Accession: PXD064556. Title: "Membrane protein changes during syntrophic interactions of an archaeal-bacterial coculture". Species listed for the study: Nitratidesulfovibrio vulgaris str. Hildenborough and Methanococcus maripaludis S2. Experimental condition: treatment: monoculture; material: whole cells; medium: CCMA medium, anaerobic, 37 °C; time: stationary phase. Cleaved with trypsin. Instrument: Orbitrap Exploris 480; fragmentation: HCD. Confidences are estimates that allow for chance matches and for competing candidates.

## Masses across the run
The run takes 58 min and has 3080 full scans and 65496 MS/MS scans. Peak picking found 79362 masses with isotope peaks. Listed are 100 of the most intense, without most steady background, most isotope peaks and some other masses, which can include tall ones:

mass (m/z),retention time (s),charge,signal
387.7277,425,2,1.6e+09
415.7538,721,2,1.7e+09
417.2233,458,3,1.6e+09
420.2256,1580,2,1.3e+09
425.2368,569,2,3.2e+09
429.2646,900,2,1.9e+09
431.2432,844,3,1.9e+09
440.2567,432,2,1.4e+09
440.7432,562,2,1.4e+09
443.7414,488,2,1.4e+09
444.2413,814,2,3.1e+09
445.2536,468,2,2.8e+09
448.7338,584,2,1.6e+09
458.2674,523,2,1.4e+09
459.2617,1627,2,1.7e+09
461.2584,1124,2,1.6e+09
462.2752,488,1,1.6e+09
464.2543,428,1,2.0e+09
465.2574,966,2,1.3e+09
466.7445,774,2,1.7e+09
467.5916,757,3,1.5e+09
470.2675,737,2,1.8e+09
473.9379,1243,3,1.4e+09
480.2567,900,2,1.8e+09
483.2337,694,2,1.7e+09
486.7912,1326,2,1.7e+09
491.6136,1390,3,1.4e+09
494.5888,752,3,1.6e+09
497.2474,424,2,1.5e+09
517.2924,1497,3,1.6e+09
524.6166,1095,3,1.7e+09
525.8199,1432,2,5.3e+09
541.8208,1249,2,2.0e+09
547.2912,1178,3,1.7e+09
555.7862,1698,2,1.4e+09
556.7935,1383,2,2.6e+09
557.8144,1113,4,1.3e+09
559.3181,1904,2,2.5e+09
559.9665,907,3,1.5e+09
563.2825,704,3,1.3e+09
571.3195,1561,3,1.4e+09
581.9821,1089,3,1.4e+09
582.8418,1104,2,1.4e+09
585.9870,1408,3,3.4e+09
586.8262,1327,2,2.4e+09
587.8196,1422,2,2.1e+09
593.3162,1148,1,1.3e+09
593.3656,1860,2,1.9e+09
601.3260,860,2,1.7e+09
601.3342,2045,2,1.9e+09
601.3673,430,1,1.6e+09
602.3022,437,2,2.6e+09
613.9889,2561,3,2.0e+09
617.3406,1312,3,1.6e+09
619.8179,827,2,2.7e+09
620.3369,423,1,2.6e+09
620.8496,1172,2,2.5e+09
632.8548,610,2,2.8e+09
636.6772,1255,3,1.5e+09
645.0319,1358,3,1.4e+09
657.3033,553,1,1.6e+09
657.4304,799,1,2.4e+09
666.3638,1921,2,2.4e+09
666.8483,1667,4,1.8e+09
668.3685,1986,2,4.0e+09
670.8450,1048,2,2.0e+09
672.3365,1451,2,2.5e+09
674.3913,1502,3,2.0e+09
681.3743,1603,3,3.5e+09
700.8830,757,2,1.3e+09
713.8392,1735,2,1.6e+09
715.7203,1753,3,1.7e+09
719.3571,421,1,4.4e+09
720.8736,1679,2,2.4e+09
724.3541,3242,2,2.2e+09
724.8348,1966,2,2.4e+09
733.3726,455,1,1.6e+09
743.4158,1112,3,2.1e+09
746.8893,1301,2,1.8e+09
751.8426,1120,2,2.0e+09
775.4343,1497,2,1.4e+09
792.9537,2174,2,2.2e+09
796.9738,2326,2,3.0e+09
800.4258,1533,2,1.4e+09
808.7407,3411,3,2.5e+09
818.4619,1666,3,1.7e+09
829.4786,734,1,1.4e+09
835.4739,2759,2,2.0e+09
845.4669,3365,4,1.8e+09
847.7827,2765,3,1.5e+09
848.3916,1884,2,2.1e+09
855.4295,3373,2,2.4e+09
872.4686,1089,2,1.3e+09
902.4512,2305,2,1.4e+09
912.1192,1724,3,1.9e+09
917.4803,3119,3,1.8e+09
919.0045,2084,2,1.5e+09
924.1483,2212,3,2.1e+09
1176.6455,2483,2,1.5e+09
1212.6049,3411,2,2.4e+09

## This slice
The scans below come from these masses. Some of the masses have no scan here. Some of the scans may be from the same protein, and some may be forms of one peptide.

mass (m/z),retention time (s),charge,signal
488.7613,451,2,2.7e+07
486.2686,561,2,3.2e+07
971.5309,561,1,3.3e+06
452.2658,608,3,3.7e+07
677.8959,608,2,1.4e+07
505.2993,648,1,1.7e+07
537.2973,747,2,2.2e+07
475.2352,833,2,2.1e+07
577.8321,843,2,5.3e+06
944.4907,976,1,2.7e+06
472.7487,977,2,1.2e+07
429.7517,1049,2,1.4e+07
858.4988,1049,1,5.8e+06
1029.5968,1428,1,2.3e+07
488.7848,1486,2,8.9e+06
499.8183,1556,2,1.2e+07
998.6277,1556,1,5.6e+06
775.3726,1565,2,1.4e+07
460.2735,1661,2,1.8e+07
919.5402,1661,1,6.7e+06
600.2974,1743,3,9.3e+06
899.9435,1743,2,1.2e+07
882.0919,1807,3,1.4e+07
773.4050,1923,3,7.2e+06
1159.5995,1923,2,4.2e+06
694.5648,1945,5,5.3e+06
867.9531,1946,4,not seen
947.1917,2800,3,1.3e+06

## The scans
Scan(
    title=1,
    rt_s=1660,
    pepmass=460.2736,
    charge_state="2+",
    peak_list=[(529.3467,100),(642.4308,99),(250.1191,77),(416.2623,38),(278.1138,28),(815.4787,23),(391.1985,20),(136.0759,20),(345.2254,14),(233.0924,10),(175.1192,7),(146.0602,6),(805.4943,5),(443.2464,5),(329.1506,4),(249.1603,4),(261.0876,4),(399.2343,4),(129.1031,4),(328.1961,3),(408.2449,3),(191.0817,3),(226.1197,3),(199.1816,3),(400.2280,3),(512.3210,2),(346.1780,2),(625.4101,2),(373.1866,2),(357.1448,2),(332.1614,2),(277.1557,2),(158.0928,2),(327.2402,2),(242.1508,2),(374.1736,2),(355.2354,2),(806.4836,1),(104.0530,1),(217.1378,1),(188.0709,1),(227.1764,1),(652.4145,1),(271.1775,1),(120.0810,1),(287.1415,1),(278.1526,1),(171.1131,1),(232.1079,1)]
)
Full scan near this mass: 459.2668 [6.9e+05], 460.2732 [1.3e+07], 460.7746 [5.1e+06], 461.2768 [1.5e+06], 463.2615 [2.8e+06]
Assigned peaks:
175.1192  y1
345.2254  y3
416.2623  y4
529.3467  y5
642.4308  y6
805.4943  y7
278.1138  b2
391.1985  b3
158.0928  y1-17
271.1775  y2-17
328.1961  y3-17
399.2343  y4-17
512.3210  y5-17
625.4101  y6-17
261.0876  b2-17
373.1866  b3-18
374.1736  b3-17
250.1191  a2
171.1131  int(GI)
199.1816  int(IL-28)
227.1764  int(IL)
242.1508  int(LAG)
249.1603  int(YI-28)
277.1557  int(YI)
355.2354  int(ILAG)
136.0759  imm. Y
Proposed peptide: NYILAGIR (firm, 99%)
Source protein: Global nitrogen regulator NrpR (nrpR, Q6LZL7)

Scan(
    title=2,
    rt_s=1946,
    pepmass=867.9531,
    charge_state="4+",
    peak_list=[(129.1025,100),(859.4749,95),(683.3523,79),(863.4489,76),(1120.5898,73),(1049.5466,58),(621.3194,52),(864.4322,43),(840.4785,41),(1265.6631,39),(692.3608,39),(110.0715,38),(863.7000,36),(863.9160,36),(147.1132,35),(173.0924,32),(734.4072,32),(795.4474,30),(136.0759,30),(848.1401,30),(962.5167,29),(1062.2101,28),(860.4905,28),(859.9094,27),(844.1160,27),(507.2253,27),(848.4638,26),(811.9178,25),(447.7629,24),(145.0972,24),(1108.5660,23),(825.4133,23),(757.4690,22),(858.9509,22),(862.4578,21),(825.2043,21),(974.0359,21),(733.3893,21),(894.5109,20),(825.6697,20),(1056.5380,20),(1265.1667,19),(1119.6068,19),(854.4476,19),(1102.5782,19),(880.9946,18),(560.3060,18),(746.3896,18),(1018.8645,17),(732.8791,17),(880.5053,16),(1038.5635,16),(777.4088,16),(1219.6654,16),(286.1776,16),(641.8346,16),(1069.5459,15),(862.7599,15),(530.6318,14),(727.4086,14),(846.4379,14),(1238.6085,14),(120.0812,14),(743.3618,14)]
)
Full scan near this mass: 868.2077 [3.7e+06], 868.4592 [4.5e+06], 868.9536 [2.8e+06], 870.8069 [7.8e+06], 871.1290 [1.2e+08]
Assigned peaks:
147.1132  y1
894.5109  y8
447.7629  y8^2
795.4474  y15^2
530.6318  y15^3
880.5053  y17^2
1265.1667  y23^2
1018.8645  y27^3
173.0924  b2
286.1776  b3
1238.6085  b22^2
129.1025  y1-18
145.0972  a2
863.4489  parent-18^4
863.7000  parent-17^4
110.0715  imm. H
120.0812  imm. F
136.0759  imm. Y
1265.6631  y23^2 13C
Proposed peptide: TALESYFKPDEIEWGIHSTTAVVHNGTPIKK (good, 90%)
Source protein: Phosphoribosylaminoimidazole carboxylase related protein (MMP0809, Q6LZ20)
Looks chimeric with: VGPNQHILPYYTVASVELGNTTTK (3+), giving y6 621.3194, y7 734.4072, y9 962.5167, y10 1049.5466, y11 1120.5898

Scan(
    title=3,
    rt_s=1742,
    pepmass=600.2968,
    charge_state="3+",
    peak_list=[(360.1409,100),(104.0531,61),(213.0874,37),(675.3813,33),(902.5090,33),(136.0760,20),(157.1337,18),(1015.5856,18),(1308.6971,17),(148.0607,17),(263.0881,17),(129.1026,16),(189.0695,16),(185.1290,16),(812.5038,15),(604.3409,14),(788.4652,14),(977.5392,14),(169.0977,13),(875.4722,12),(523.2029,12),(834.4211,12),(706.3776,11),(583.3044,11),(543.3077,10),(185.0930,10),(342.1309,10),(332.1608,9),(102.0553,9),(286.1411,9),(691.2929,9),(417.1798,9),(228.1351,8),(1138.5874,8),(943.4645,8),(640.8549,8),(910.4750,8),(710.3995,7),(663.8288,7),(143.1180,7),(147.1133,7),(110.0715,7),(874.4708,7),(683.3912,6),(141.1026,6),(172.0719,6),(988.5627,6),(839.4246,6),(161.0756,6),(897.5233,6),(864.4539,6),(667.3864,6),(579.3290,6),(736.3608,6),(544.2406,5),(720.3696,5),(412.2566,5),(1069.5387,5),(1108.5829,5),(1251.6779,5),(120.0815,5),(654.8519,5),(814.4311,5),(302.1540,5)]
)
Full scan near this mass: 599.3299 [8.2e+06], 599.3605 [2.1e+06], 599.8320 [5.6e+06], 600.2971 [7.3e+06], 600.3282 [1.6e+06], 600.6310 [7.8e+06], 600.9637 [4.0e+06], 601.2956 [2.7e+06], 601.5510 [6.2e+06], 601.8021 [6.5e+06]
Assigned peaks:
148.0607  y1
263.0881  y2
360.1409  y3
523.2029  y4
691.2929  y6
1069.5387  y9
834.4211  y15^2
189.0695  b2
302.1540  b3
417.1798  b4
1108.5829  b10
720.3696  b13^2
342.1309  y3-18
161.0756  a2
286.1411  int(GLD)
332.1608  int(PAY)
544.2406  int(PAYPD)
102.0553  imm. E
104.0531  imm. M
110.0715  imm. H
136.0760  imm. Y
Proposed peptide: MGLDLAEHKLPAYPDE (firm, 99%)
Source protein: Ammonium transporter (HNP85_001500, A0A8T4CNN4)

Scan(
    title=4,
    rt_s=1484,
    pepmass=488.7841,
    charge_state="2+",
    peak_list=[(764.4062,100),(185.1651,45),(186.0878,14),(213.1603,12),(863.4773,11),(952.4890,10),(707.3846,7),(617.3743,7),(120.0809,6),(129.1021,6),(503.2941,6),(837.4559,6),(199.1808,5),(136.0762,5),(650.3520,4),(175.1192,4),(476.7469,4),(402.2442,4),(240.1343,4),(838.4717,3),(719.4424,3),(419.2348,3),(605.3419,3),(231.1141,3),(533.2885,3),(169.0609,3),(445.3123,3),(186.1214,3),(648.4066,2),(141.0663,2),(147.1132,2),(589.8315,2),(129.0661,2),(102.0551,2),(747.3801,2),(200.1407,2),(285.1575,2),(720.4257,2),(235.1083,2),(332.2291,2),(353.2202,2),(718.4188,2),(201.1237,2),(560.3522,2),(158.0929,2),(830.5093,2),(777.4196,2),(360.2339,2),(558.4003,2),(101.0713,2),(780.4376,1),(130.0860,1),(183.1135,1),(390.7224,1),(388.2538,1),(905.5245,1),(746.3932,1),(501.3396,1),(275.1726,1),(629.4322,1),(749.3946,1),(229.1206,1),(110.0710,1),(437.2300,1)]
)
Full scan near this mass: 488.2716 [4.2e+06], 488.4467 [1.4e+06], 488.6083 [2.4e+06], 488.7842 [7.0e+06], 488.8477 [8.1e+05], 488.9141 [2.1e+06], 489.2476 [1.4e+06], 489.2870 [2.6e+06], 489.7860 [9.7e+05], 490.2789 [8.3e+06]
Assigned peaks:
175.1192  y1
402.2442  y4
503.2941  y5
707.3846  y7
764.4062  y8
863.4773  y9
213.1603  b2
158.0929  y1-17
746.3932  y8-18
747.3801  y8-17
185.1651  a2
120.0809  imm. F
Proposed peptide: LVGGFTGGLR (firm, 99%)
Source protein: Ammonium transporter (HNP85_001500, A0A8T4CNN4)

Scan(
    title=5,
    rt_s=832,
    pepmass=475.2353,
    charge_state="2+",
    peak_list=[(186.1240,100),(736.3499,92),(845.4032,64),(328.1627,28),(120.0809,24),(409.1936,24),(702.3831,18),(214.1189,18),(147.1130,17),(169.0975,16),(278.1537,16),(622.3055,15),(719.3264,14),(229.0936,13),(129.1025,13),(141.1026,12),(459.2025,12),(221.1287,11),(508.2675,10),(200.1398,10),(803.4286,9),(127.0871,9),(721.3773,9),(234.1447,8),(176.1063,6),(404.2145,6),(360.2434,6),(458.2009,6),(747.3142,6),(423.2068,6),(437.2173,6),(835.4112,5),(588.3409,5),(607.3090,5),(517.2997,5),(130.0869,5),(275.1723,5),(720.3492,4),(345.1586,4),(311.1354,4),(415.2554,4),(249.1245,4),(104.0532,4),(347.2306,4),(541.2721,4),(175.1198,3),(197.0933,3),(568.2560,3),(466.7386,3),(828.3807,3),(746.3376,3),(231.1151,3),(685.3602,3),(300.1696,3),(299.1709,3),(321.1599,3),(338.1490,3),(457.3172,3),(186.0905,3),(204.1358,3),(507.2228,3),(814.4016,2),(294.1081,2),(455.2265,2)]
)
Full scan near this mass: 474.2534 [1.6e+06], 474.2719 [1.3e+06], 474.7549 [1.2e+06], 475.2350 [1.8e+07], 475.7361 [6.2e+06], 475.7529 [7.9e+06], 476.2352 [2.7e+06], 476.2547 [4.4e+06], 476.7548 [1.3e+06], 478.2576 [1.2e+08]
Assigned peaks:
147.1130  y1
278.1537  y2
409.1936  y3
508.2675  y4
622.3055  y5
736.3499  y6
835.4112  y7
214.1189  b2
328.1627  b3
541.2721  b5
129.1025  y1-18
130.0869  y1-17
719.3264  y6-17
197.0933  b2-17
311.1354  b3-17
186.1240  a2
300.1696  a3
229.0936  int(NN)
231.1151  int(VM)
345.1586  int(NVM)
459.2025  int(NNVM)
104.0532  imm. M
Proposed peptide: NVNNVMMK (firm, 99%)
Source protein: Ammonium transporter (HNP85_001500, A0A8T4CNN4)
Looks chimeric with: FTNAIEAGK (2+), giving y2 204.1358, b2 249.1245, y3 275.1723, y4 404.2145, y5 517.2997, y7 702.3831, y8 803.4286

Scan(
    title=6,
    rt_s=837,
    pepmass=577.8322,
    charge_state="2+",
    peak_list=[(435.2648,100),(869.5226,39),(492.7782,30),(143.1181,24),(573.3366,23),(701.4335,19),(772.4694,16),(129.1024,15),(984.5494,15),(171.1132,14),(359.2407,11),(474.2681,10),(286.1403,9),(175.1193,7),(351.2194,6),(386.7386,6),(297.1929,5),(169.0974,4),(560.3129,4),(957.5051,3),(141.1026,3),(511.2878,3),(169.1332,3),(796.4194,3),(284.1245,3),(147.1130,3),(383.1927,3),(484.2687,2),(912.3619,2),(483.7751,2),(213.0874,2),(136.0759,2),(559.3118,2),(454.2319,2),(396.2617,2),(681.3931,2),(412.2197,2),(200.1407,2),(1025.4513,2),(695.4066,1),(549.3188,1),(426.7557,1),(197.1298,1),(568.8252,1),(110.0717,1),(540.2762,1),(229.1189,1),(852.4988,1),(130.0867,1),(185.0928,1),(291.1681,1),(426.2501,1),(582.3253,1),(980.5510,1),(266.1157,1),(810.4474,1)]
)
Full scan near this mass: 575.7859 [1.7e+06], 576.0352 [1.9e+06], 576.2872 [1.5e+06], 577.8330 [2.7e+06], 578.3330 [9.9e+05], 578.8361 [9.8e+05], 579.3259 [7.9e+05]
Assigned peaks:
175.1193  y1
772.4694  y8
386.7386  y8^2
869.5226  y9
435.2648  y9^2
984.5494  y10
492.7782  y10^2
286.1403  b2
383.1927  b3
980.5510  b10
426.7557  y9-17^2
483.7751  y10-18^2
484.2687  y10-17^2
143.1181  a1
568.8252  parent-18^2
171.1132  int(VA)
185.0928  int(PS)
213.0874  int(DP)
Proposed peptide: K[Acetyl]DPSIVVAAGR (speculative, 25%)

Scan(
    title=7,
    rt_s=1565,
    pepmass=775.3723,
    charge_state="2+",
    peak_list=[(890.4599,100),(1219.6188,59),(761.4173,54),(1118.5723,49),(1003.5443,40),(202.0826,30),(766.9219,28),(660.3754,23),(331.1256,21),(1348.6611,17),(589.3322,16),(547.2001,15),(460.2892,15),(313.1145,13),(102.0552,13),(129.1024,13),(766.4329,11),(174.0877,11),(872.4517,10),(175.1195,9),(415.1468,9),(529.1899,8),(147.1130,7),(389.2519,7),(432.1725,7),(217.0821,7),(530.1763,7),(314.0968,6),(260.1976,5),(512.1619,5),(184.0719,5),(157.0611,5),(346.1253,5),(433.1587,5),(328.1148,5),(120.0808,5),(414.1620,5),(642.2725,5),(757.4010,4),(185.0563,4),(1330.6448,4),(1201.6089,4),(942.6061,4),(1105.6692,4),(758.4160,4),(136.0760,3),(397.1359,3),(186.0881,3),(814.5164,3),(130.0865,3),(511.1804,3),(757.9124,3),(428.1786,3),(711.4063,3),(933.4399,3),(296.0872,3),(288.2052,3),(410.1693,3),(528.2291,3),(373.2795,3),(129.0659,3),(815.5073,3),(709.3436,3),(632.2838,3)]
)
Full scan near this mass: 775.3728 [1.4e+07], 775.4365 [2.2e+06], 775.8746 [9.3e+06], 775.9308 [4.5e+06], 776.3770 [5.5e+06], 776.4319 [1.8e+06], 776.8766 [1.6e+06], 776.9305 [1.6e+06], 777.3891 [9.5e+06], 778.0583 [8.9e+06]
Assigned peaks:
175.1195  y1
288.2052  y2
389.2519  y3
460.2892  y4
589.3322  y5
660.3754  y6
761.4173  y7
890.4599  y8
1003.5443  y9
1118.5723  y10
1219.6188  y11
1348.6611  y12
202.0826  b2
331.1256  b3
432.1725  b4
547.2001  b5
872.4517  y8-18
1201.6089  y11-18
1330.6448  y12-18
709.3436  y13-18^2
184.0719  b2-18
185.0563  b2-17
313.1145  b3-18
314.0968  b3-17
414.1620  b4-18
415.1468  b4-17
529.1899  b5-18
530.1763  b5-17
642.2725  b6-18
174.0877  a2
217.0821  int(SE)
328.1148  int(ETD-18)
346.1253  int(ETD)
433.1587  int(SETD)
102.0552  imm. E
Proposed peptide: NSETDIETAEATIR (firm, 99%)
Source protein: Phosphoribosylaminoimidazole carboxylase related protein (MMP0809, Q6LZ20)

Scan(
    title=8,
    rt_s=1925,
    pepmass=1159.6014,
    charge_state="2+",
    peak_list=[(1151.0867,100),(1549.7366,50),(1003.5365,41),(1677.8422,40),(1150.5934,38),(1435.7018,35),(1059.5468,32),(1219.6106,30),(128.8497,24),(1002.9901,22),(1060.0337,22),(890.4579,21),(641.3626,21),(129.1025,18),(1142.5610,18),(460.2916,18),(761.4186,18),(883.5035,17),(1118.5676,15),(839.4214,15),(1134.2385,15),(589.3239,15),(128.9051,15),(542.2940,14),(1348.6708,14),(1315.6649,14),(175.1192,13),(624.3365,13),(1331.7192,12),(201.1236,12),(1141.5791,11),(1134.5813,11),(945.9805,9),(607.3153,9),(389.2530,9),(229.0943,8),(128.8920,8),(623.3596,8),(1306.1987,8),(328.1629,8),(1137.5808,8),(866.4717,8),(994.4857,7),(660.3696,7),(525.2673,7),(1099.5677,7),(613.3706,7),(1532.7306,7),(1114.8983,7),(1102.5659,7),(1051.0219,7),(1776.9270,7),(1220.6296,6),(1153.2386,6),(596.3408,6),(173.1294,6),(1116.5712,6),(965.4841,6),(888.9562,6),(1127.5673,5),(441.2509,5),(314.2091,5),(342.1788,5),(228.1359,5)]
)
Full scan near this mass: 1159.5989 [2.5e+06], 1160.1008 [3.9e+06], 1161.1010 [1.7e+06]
Relative to scan 7, this peptide measures about 768.46 Da heavier. The peaks in common include that scan's y5, y6, y7, y8, y9, y10, y11 and y12. Moved by the same mass: scan 7's b3 to 1099.5677 (b10 here), b5 to 1315.6649 (b12 here).
Assigned peaks:
175.1192  y1
389.2530  y3
460.2916  y4
589.3239  y5
660.3696  y6
761.4186  y7
890.4579  y8
1003.5365  y9
1118.5676  y10
1219.6106  y11
1348.6708  y12
1435.7018  y13
1549.7366  y14
1677.8422  y15
839.4214  y15^2
1776.9270  y16
888.9562  y16^2
945.9805  y17^2
1002.9901  y18^2
1059.5468  y19^2
201.1236  b2
314.2091  b3
542.2940  b5
641.3626  b6
883.5035  b8
1099.5677  b10
1315.6649  b12
965.4841  b18^2
1532.7306  y14-17
994.4857  y18-17^2
1051.0219  y19-17^2
525.2673  b5-17
623.3596  b6-18
624.3365  b6-17
866.4717  b8-17
173.1294  a2
613.3706  a6
1150.5934  parent-18^2
1151.0867  parent-17^2
228.1359  int(LN)
229.0943  int(NN)
328.1629  int(NNV)
342.1788  int(LNN)
441.2509  int(LNNV)
Proposed peptide: SILNNVKNSETDIETAEATIR (firm, 99%)
Source protein: Phosphoribosylaminoimidazole carboxylase related protein (MMP0809, Q6LZ20)

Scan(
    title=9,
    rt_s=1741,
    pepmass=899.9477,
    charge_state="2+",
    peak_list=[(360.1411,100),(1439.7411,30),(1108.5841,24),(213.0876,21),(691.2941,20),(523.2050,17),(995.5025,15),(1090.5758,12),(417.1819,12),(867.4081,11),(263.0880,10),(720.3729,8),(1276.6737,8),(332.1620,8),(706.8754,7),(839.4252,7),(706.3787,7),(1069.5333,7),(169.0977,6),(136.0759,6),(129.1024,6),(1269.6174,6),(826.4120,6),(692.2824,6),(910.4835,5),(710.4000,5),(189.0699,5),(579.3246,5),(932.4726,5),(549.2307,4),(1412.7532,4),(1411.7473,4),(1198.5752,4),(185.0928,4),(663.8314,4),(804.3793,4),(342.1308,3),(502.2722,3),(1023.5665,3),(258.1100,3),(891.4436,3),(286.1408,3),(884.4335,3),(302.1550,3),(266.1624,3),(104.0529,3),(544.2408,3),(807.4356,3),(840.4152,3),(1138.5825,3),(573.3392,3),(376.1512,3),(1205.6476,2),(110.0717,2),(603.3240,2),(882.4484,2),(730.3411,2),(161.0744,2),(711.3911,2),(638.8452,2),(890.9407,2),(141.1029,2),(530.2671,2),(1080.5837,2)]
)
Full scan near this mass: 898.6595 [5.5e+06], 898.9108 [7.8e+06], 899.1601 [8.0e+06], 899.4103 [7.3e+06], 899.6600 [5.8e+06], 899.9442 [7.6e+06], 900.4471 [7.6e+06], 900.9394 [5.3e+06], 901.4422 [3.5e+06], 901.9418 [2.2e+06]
The same neutral mass as scan 3, in a different charge state and at about the same time. Recurring here: scan 3's b4, b10, b13^2, y2, y3, y4, y6 and y9.
Assigned peaks:
263.0880  y2
360.1411  y3
523.2050  y4
691.2941  y6
804.3793  y7
932.4726  y8
1069.5333  y9
1198.5752  y10
1269.6174  y11
189.0699  b2
302.1550  b3
417.1819  b4
530.2671  b5
730.3411  b7
867.4081  b8
995.5025  b9
1108.5841  b10
1205.6476  b11
603.3240  b11^2
1276.6737  b12
638.8452  b12^2
1439.7411  b13
720.3729  b13^2
826.4120  b15^2
342.1308  y3-18
1090.5758  b10-18
161.0744  a2
502.2722  a5
1080.5837  a10
1411.7473  a13
890.9407  parent-18^2
141.1029  int(PA-28)
169.0977  int(PA)
185.0928  int(PD-28)
213.0876  int(PD)
266.1624  int(HK)
286.1408  int(GLD)
332.1620  int(PAY)
376.1512  int(YPD)
544.2408  int(PAYPD)
104.0529  imm. M
110.0717  imm. H
136.0759  imm. Y
891.4436  parent-18^2 13C
1412.7532  a13 13C
Proposed peptide: MGLDLAEHKLPAYPDE (good, 90%)
Source protein: Ammonium transporter (HNP85_001500, A0A8T4CNN4)

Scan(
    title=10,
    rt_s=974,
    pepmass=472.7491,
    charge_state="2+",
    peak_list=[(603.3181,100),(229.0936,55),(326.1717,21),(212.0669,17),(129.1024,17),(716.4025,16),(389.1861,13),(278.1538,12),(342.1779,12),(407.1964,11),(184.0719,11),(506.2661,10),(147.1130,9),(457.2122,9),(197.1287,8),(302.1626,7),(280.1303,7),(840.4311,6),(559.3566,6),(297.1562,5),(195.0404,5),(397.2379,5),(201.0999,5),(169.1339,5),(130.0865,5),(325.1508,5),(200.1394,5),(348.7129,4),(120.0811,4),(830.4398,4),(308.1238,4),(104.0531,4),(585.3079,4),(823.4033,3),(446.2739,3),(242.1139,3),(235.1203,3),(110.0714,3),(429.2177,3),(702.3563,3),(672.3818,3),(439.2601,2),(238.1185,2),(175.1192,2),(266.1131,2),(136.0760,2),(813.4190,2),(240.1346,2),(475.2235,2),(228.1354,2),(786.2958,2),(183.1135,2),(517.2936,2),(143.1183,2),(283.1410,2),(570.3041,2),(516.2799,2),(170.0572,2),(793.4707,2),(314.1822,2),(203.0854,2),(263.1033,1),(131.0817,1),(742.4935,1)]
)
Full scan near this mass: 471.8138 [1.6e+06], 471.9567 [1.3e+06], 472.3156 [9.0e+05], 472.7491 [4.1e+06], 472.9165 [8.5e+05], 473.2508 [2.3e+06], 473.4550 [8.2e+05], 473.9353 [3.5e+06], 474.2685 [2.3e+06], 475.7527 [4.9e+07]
Assigned peaks:
147.1130  y1
278.1538  y2
407.1964  y3
506.2661  y4
603.3181  y5
302.1626  y5^2
716.4025  y6
830.4398  y7
229.0936  b2
342.1779  b3
129.1024  y1-18
130.0865  y1-17
389.1861  y3-18
585.3079  y5-18
813.4190  y7-17
212.0669  b2-17
325.1508  b3-17
201.0999  a2
314.1822  a3
169.1339  int(PV-28)
197.1287  int(PV)
200.1394  int(NI-28)
228.1354  int(NI)
326.1717  int(PVE)
457.2122  int(PVEM)
104.0531  imm. M
Proposed peptide: NNIPVEMK (firm, 99%)
Source protein: Global nitrogen regulator NrpR (nrpR, Q6LZL7)

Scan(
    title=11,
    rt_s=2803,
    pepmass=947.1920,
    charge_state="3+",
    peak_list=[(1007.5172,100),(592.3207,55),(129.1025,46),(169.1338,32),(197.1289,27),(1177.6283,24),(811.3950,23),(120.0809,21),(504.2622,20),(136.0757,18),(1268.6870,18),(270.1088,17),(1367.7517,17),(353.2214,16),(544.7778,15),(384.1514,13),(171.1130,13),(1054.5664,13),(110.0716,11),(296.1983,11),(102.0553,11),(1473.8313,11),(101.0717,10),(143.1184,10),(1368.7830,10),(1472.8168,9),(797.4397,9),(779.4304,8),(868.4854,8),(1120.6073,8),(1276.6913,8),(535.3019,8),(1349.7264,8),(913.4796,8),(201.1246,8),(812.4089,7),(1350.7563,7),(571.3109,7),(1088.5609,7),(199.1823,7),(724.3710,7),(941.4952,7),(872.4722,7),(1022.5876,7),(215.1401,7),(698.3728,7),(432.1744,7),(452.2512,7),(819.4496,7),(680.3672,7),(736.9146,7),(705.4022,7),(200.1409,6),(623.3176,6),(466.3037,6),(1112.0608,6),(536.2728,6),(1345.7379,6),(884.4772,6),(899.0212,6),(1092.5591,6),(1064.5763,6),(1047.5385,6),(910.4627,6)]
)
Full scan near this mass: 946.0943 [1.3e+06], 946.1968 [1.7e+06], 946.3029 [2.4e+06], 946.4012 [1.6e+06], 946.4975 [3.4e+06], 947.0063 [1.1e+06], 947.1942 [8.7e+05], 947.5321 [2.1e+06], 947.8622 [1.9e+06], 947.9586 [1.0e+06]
Assigned peaks:
623.3176  y7
724.3710  y8
811.3950  y9
910.4627  y10
1007.5172  y11
504.2622  y11^2
1120.6073  y12
1177.6283  y13
1276.6913  y14
1472.8168  y16
736.9146  y16^2
698.3728  b7
797.4397  b8
884.4772  b9
941.4952  b10
1054.5664  b11
1268.6870  b13
1367.7517  b14
129.1025  y1-18
200.1409  y2-18
201.1246  y2-17
270.1088  b3-18
680.3672  b7-18
779.4304  b8-18
1349.7264  b14-18
102.0553  a1
143.1184  int(GL-28)
169.1338  int(VP-28)
171.1130  int(GL)
197.1289  int(VP)
215.1401  int(TL)
296.1983  int(VPV)
353.2214  int(PVVG)
466.3037  int(PVVGL)
136.0757  imm. Y
1473.8313  y16 13C
Proposed peptide: EGTLPTVVSGLVDVPVVGLPVSTGYGAGAK (firm, 99%)
Source protein: Phosphoribosylaminoimidazole carboxylase related protein (MMP0809, Q6LZ20)

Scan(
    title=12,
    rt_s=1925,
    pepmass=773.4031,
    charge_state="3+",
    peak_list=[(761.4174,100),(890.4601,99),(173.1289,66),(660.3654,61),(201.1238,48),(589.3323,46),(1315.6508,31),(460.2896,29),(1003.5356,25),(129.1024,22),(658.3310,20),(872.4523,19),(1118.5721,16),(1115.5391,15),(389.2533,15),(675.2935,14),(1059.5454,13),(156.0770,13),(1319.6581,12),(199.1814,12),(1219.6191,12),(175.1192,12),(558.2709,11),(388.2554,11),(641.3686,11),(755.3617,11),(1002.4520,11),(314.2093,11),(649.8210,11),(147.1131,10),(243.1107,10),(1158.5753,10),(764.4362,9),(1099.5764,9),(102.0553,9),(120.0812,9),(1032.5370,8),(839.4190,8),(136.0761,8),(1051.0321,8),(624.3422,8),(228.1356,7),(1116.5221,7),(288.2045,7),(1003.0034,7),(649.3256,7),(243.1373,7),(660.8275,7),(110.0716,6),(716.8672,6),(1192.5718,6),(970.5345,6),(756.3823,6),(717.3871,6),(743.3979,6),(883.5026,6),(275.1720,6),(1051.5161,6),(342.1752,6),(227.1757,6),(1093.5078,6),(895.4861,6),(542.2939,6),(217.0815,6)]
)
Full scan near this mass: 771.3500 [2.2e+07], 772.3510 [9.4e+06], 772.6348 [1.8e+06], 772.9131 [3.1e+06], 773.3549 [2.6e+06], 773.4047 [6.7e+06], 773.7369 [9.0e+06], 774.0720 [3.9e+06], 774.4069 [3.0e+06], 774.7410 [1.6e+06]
Same neutral mass as scan 8, in a different charge state and at about the same time. Recurring here: scan 8's y7, y8, y9, y10, y11, y15^2, y18^2 and y19^2.
Assigned peaks:
175.1192  y1
288.2045  y2
389.2533  y3
460.2896  y4
589.3323  y5
660.3654  y6
761.4174  y7
890.4601  y8
1003.5356  y9
1118.5721  y10
1219.6191  y11
839.4190  y15^2
1003.0034  y18^2
1059.5454  y19^2
201.1238  b2
314.2093  b3
542.2939  b5
641.3686  b6
883.5026  b8
970.5345  b9
1099.5764  b10
1315.6508  b12
658.3310  b12^2
872.4523  y8-18
1051.0321  y19-17^2
624.3422  b6-17
649.3256  b12-18^2
649.8210  b12-17^2
173.1289  a2
199.1814  int(IL-28)
217.0815  int(SE)
227.1757  int(IL)
228.1356  int(LN)
342.1752  int(LNN)
102.0553  imm. E
Proposed peptide: SILNNVKNSETDIETAEATIR (firm, 99%)
Source protein: Phosphoribosylaminoimidazole carboxylase related protein (MMP0809, Q6LZ20)

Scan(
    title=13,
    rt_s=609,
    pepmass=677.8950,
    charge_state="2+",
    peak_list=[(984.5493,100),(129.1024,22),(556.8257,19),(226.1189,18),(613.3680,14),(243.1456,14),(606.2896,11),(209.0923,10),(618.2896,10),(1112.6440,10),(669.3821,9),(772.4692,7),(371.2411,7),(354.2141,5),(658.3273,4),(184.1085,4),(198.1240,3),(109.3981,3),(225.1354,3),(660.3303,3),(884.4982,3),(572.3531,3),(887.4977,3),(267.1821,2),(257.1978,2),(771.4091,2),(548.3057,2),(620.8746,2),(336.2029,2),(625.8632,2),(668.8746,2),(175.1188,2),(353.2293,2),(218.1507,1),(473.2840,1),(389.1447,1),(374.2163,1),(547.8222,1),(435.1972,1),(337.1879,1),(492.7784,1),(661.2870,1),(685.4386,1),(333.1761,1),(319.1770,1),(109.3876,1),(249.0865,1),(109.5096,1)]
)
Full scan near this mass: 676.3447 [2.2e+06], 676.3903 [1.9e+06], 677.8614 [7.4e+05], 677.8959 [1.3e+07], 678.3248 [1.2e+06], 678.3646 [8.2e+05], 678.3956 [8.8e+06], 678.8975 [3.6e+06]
Assigned peaks:
175.1188  y1
374.2163  y4
473.2840  y5
572.3531  y6
685.4386  y7
772.4692  y8
887.4977  y9
984.5493  y10
492.7784  y10^2
1112.6440  y11
556.8257  y11^2
620.8746  y12^2
243.1456  b2
371.2411  b3
547.8222  y11-18^2
225.1354  b2-18
226.1189  b2-17
353.2293  b3-18
354.2141  b3-17
669.3821  parent-17^2
257.1978  int(KK)
Proposed peptide: NKKPDSIVVAAGR (firm, 99%)
Source protein: Phosphoribosylaminoimidazole carboxylase related protein (MMP0809, Q6LZ20)

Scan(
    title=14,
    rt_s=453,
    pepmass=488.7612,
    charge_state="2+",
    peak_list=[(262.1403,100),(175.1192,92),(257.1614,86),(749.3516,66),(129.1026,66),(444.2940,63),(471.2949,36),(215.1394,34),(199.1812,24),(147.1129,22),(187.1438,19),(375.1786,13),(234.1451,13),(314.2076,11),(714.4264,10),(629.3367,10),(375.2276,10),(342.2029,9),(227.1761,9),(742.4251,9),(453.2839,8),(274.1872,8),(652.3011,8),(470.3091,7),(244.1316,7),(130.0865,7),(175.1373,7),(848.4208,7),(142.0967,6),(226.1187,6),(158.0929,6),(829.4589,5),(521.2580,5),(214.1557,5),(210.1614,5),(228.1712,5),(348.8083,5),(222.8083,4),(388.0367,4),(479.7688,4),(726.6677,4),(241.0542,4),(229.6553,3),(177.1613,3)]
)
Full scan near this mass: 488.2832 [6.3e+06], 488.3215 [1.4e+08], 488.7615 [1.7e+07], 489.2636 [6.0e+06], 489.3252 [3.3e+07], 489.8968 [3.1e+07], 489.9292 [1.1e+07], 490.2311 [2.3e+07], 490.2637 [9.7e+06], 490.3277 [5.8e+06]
Assigned peaks:
147.1129  y1
521.2580  y5
652.3011  y6
749.3516  y7
375.1786  y7^2
848.4208  y8
228.1712  b2
129.1026  y1-18
130.0865  y1-17
210.1614  b2-18
Proposed peptide: KVPMSASEK (good, 95%)
Source protein: Global nitrogen regulator NrpR (nrpR, Q6LZL7)

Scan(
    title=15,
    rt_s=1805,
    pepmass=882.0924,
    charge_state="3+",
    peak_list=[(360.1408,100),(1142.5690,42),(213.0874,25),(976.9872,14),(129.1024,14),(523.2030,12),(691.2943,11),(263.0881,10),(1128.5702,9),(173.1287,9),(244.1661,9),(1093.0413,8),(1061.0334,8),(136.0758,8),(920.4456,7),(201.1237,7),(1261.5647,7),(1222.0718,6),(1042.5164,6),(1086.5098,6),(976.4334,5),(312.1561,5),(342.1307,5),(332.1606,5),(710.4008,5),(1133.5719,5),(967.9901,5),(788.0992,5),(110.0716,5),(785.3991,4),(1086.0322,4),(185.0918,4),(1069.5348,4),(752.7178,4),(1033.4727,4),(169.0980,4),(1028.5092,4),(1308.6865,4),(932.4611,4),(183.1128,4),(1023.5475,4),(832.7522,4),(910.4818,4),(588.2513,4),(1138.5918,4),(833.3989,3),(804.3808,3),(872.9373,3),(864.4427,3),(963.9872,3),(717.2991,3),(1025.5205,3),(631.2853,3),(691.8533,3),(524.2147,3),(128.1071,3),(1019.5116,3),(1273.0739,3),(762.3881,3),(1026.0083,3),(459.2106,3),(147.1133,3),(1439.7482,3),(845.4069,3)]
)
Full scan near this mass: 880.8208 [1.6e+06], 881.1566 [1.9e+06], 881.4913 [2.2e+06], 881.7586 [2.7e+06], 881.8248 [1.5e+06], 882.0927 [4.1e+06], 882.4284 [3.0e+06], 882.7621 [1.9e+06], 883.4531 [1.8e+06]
Assigned peaks:
263.0881  y2
360.1408  y3
523.2030  y4
691.2943  y6
804.3808  y7
1069.5348  y9
691.8533  y12^2
963.9872  y17^2
1028.5092  y18^2
1222.0718  y21^2
201.1237  b2
459.2106  b4
588.2513  b5
717.2991  b6
976.4334  b8
1261.5647  b11
631.2853  b11^2
920.4456  b16^2
976.9872  b17^2
1025.5205  b18^2
1061.0334  b19^2
1142.5690  b20^2
342.1307  y3-18
1019.5116  y18-18^2
183.1128  b2-18
312.1561  b3-18
967.9901  b17-18^2
173.1287  a2
169.0980  int(PA)
185.0918  int(PD-28)
213.0874  int(PD)
332.1606  int(PAY)
110.0716  imm. H
136.0758  imm. Y
Proposed peptide: VTEEEEKMGLDLAEHKLPAYPDE as its M+1 isotope (firm, 99%)
Source protein: Ammonium transporter (HNP85_001500, A0A8T4CNN4)

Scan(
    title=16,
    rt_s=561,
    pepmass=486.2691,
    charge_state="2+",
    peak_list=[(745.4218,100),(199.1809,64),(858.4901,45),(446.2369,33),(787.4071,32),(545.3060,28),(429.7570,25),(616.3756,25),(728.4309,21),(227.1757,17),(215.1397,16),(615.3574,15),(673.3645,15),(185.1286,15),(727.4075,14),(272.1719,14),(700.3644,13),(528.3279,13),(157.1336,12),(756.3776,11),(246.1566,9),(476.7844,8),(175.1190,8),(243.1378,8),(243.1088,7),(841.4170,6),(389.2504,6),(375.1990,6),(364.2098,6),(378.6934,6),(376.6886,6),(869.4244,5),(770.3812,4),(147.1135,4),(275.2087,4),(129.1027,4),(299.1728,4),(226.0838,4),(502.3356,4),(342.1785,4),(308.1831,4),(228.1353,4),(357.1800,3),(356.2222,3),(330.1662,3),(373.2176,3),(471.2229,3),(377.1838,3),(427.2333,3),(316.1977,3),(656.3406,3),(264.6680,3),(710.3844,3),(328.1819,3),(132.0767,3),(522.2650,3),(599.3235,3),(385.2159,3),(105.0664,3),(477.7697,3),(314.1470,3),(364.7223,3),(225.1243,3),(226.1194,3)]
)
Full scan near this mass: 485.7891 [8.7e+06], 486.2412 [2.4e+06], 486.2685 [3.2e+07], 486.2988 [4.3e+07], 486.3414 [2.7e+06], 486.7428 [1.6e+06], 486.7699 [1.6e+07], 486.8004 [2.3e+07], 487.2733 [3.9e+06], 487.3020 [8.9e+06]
Assigned peaks:
175.1190  y1
246.1566  y2
375.1990  y3
446.2369  y4
545.3060  y5
673.3645  y6
787.4071  y7
185.1286  b2
299.1728  b3
427.2333  b4
656.3406  y6-17
328.1819  y6-18^2
770.3812  y7-17
841.4170  y8-17
157.1336  a2
314.1470  int(ANQ)
342.1785  int(NQV)
Proposed peptide: IANQVAEAR (firm, 99%)
Source protein: Phosphoribosylaminoimidazole carboxylase related protein (MMP0809, Q6LZ20)
Looks chimeric with: IIENLNKK (2+), giving y1 147.1135, b2 227.1757, y2 275.2087, y3 389.2504, y4 502.3356, y5 616.3756, y6 745.4218

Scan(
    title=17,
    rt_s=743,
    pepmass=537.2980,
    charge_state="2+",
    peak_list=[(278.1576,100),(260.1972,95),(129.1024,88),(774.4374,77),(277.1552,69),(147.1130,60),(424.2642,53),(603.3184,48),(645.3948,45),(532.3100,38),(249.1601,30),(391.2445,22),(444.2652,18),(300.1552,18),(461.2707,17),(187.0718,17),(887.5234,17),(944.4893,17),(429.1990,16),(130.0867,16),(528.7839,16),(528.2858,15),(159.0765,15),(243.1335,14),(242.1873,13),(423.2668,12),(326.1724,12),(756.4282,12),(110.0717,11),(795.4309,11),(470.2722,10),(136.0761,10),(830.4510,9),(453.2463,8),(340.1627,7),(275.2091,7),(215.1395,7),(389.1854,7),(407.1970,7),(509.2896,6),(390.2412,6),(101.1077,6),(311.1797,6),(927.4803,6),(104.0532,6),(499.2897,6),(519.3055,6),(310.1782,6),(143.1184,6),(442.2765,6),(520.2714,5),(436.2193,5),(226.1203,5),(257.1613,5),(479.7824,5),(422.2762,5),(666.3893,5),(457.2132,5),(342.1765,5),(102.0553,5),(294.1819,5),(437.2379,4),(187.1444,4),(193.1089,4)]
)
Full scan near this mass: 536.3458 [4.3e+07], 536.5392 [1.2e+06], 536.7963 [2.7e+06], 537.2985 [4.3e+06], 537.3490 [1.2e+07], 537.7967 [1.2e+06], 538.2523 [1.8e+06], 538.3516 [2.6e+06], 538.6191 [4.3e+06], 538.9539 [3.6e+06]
Assigned peaks:
147.1130  y1
278.1576  y2
407.1970  y3
603.3184  y5
830.4510  y7
944.4893  y8
470.2722  b4
666.3893  b6
795.4309  b7
129.1024  y1-18
130.0867  y1-17
389.1854  y3-18
226.1203  b2-17
340.1627  b3-17
453.2463  b4-17
101.1077  a1
442.2765  a4
528.2858  parent-17^2
326.1724  int(PVE)
342.1765  int(NNI)
457.2132  int(PVEM)
102.0553  imm. E
104.0532  imm. M
528.7839  parent-17^2 13C
Proposed peptide: KNNIPVEMK as its M+1 isotope (firm, 99%)
Source protein: Global nitrogen regulator NrpR (nrpR, Q6LZL7)

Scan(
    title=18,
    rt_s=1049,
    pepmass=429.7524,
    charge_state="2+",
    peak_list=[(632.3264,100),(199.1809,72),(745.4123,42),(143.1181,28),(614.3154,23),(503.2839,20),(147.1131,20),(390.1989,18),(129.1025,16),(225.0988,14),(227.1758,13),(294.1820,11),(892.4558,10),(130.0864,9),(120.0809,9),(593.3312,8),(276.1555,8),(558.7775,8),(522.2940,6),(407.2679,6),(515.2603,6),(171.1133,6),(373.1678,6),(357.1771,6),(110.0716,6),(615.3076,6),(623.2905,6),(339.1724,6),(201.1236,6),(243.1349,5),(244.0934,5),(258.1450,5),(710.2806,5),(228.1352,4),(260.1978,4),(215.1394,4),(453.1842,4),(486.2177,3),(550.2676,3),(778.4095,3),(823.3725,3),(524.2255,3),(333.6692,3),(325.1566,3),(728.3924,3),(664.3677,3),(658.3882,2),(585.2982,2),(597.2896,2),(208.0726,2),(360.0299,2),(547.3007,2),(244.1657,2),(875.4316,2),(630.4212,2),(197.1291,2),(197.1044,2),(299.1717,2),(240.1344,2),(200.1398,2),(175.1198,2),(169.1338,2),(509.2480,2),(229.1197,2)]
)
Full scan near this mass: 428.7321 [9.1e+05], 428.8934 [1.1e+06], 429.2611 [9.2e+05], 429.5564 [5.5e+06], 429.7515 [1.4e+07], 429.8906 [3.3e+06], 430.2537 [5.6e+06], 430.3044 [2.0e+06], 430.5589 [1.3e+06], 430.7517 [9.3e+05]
Assigned peaks:
147.1131  y1
276.1555  y2
390.1989  y3
503.2839  y4
632.3264  y5
745.4123  y6
227.1758  b2
129.1025  y1-18
130.0864  y1-17
258.1450  y2-18
614.3154  y5-18
199.1809  a2
200.1398  int(LN-28)
215.1394  int(IE-28)
228.1352  int(LN)
243.1349  int(IE)
244.0934  int(NE)
357.1771  int(ELN)
486.2177  int(ELNE)
Proposed peptide: LIELNEK (good, 95%)
Source protein: Global nitrogen regulator NrpR (nrpR, Q6LZL7)
Looks chimeric with: AVSHNNAADLFK (3+), giving b2 171.1133, y2 294.1820, y3 407.2679, b5 509.2480, y4 522.2940, y5 593.3312, b6 623.2905, y6 664.3677, y7 778.4095, y8 892.4558

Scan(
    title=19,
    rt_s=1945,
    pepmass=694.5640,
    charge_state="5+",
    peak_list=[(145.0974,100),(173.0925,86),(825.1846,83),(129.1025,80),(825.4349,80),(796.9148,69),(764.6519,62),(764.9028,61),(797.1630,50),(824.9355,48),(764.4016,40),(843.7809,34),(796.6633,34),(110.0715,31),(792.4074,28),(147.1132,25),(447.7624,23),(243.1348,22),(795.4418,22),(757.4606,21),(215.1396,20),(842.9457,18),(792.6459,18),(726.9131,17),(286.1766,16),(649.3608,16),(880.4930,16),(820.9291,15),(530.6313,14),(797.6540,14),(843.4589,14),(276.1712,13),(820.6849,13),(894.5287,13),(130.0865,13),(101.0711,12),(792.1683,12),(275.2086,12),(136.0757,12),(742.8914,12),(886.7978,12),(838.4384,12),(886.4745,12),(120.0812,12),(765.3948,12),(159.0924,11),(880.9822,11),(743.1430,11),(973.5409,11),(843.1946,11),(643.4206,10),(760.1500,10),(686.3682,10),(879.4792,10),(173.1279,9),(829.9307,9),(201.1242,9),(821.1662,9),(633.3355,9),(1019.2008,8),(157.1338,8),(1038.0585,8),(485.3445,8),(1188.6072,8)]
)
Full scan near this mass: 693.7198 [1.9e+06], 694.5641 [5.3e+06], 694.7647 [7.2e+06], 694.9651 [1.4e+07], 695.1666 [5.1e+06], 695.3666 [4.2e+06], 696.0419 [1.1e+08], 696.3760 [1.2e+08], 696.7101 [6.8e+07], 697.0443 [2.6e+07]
Same neutral mass as scan 2, in a different charge state and at about the same time. Recurring here: that scan's b2, b3, y1, y8^2, y15^2, y15^3 and y17^2.
Assigned peaks:
147.1132  y1
275.2086  y2
485.3445  y4
643.4206  y6
757.4606  y7
447.7624  y8^2
726.9131  y14^2
795.4418  y15^2
530.6313  y15^3
880.4930  y17^2
973.5409  y18^2
649.3608  y18^3
1038.0585  y19^2
843.7809  y23^3
886.4745  y24^3
173.0925  b2
286.1766  b3
129.1025  y1-18
130.0865  y1-17
145.0974  a2
110.0715  imm. H
120.0812  imm. F
136.0757  imm. Y
159.0924  imm. W
Proposed peptide: TALESYFKPDEIEWGIHSTTAVVHNGTPIKK (firm, 99%)
Source protein: Phosphoribosylaminoimidazole carboxylase related protein (MMP0809, Q6LZ20)

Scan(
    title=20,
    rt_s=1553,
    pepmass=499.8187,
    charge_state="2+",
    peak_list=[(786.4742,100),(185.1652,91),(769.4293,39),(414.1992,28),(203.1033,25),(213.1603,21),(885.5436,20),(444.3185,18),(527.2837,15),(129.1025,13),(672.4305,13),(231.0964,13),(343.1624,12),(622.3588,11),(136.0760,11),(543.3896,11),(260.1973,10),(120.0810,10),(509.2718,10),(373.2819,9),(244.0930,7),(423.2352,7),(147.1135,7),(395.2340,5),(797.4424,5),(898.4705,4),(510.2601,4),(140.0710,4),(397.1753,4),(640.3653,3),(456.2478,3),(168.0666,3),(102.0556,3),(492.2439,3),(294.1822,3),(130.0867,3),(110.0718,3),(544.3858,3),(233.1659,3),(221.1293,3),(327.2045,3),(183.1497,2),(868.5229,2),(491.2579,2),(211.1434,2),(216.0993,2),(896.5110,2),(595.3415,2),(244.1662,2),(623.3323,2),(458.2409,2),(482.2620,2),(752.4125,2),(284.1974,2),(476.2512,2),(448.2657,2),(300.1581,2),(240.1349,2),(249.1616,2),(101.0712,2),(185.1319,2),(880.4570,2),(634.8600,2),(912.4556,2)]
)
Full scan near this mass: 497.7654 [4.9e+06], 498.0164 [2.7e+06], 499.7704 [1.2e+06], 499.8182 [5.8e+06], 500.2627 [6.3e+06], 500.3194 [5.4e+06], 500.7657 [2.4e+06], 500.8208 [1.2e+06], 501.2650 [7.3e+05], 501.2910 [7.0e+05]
Assigned peaks:
147.1135  y1
260.1973  y2
373.2819  y3
444.3185  y4
543.3896  y5
672.4305  y6
786.4742  y7
885.5436  y8
213.1603  b2
327.2045  b3
456.2478  b4
129.1025  y1-18
130.0867  y1-17
868.5229  y8-17
185.1652  a2
216.0993  int(NE-28)
244.0930  int(NE)
284.1974  int(VAI)
300.1581  int(EVA)
343.1624  int(VNE)
414.1992  int(NEVA)
102.0556  imm. E
Proposed peptide: LVNEVAILK (firm, 99%)
Source protein: Phosphoribosylaminoimidazole carboxylase related protein (MMP0809, Q6LZ20)
Looks chimeric with: TEFINTFK (2+), giving b2 231.0964, y2 294.1822, y4 509.2718, y5 622.3588, y6 769.4293, y7 898.4705

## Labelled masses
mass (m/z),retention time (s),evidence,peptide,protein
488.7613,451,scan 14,KVPMSASEK,nrpR
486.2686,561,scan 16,IANQVAEAR,Phosphoribosylaminoimidazole carboxylase related protein (Q6LZ20)
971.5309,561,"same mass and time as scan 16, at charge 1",IANQVAEAR,Phosphoribosylaminoimidazole carboxylase related protein (Q6LZ20)
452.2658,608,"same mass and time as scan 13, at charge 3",NKKPDSIVVAAGR,Phosphoribosylaminoimidazole carboxylase related protein (Q6LZ20)
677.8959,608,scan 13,NKKPDSIVVAAGR,Phosphoribosylaminoimidazole carboxylase related protein (Q6LZ20)
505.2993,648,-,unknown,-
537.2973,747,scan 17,KNNIPVEMK as its M+1 isotope,nrpR
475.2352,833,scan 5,NVNNVMMK,Ammonium transporter (A0A8T4CNN4)
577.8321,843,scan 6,K[Acetyl]DPSIVVAAGR (only a guess),-
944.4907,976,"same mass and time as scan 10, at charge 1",NNIPVEMK,nrpR
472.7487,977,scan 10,NNIPVEMK,nrpR
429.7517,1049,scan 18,LIELNEK,nrpR
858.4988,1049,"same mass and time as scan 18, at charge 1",LIELNEK,nrpR
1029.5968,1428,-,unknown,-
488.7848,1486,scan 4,LVGGFTGGLR,Ammonium transporter (A0A8T4CNN4)
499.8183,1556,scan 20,LVNEVAILK,Phosphoribosylaminoimidazole carboxylase related protein (Q6LZ20)
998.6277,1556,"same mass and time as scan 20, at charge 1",LVNEVAILK,Phosphoribosylaminoimidazole carboxylase related protein (Q6LZ20)
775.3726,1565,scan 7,NSETDIETAEATIR,Phosphoribosylaminoimidazole carboxylase related protein (Q6LZ20)
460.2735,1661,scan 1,NYILAGIR,nrpR
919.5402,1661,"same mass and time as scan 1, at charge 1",NYILAGIR,nrpR
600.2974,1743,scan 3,MGLDLAEHKLPAYPDE,Ammonium transporter (A0A8T4CNN4)
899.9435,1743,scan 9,MGLDLAEHKLPAYPDE,Ammonium transporter (A0A8T4CNN4)
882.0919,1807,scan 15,VTEEEEKMGLDLAEHKLPAYPDE as its M+1 isotope,Ammonium transporter (A0A8T4CNN4)
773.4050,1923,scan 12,SILNNVKNSETDIETAEATIR,Phosphoribosylaminoimidazole carboxylase related protein (Q6LZ20)
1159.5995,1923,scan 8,SILNNVKNSETDIETAEATIR,Phosphoribosylaminoimidazole carboxylase related protein (Q6LZ20)
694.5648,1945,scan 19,TALESYFKPDEIEWGIHSTTAVVHNGTPIKK,Phosphoribosylaminoimidazole carboxylase related protein (Q6LZ20)
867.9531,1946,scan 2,TALESYFKPDEIEWGIHSTTAVVHNGTPIKK,Phosphoribosylaminoimidazole carboxylase related protein (Q6LZ20)
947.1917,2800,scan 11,EGTLPTVVSGLVDVPVVGLPVSTGYGAGAK,Phosphoribosylaminoimidazole carboxylase related protein (Q6LZ20)

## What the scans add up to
- Scans 1, 10, 14, 17 and 18: 5 peptides of Global nitrogen regulator NrpR (nrpR, Q6LZL7). These scans cover residues 446-469 and 511-519 of its 536 residues.
- Scans 2, 7, 8, 11, 12, 13, 16, 19 and 20: 7 peptides of Phosphoribosylaminoimidazole carboxylase related protein (MMP0809, Q6LZ20). These scans cover residues 5-25, 87-117, 163-214 and 247-255 of its 261 residues.
- Scans 3, 4, 5, 9 and 15: 4 peptides of Ammonium transporter (HNP85_001500, A0A8T4CNN4). These scans cover residues 55-62 and 376-408 of its 408 residues.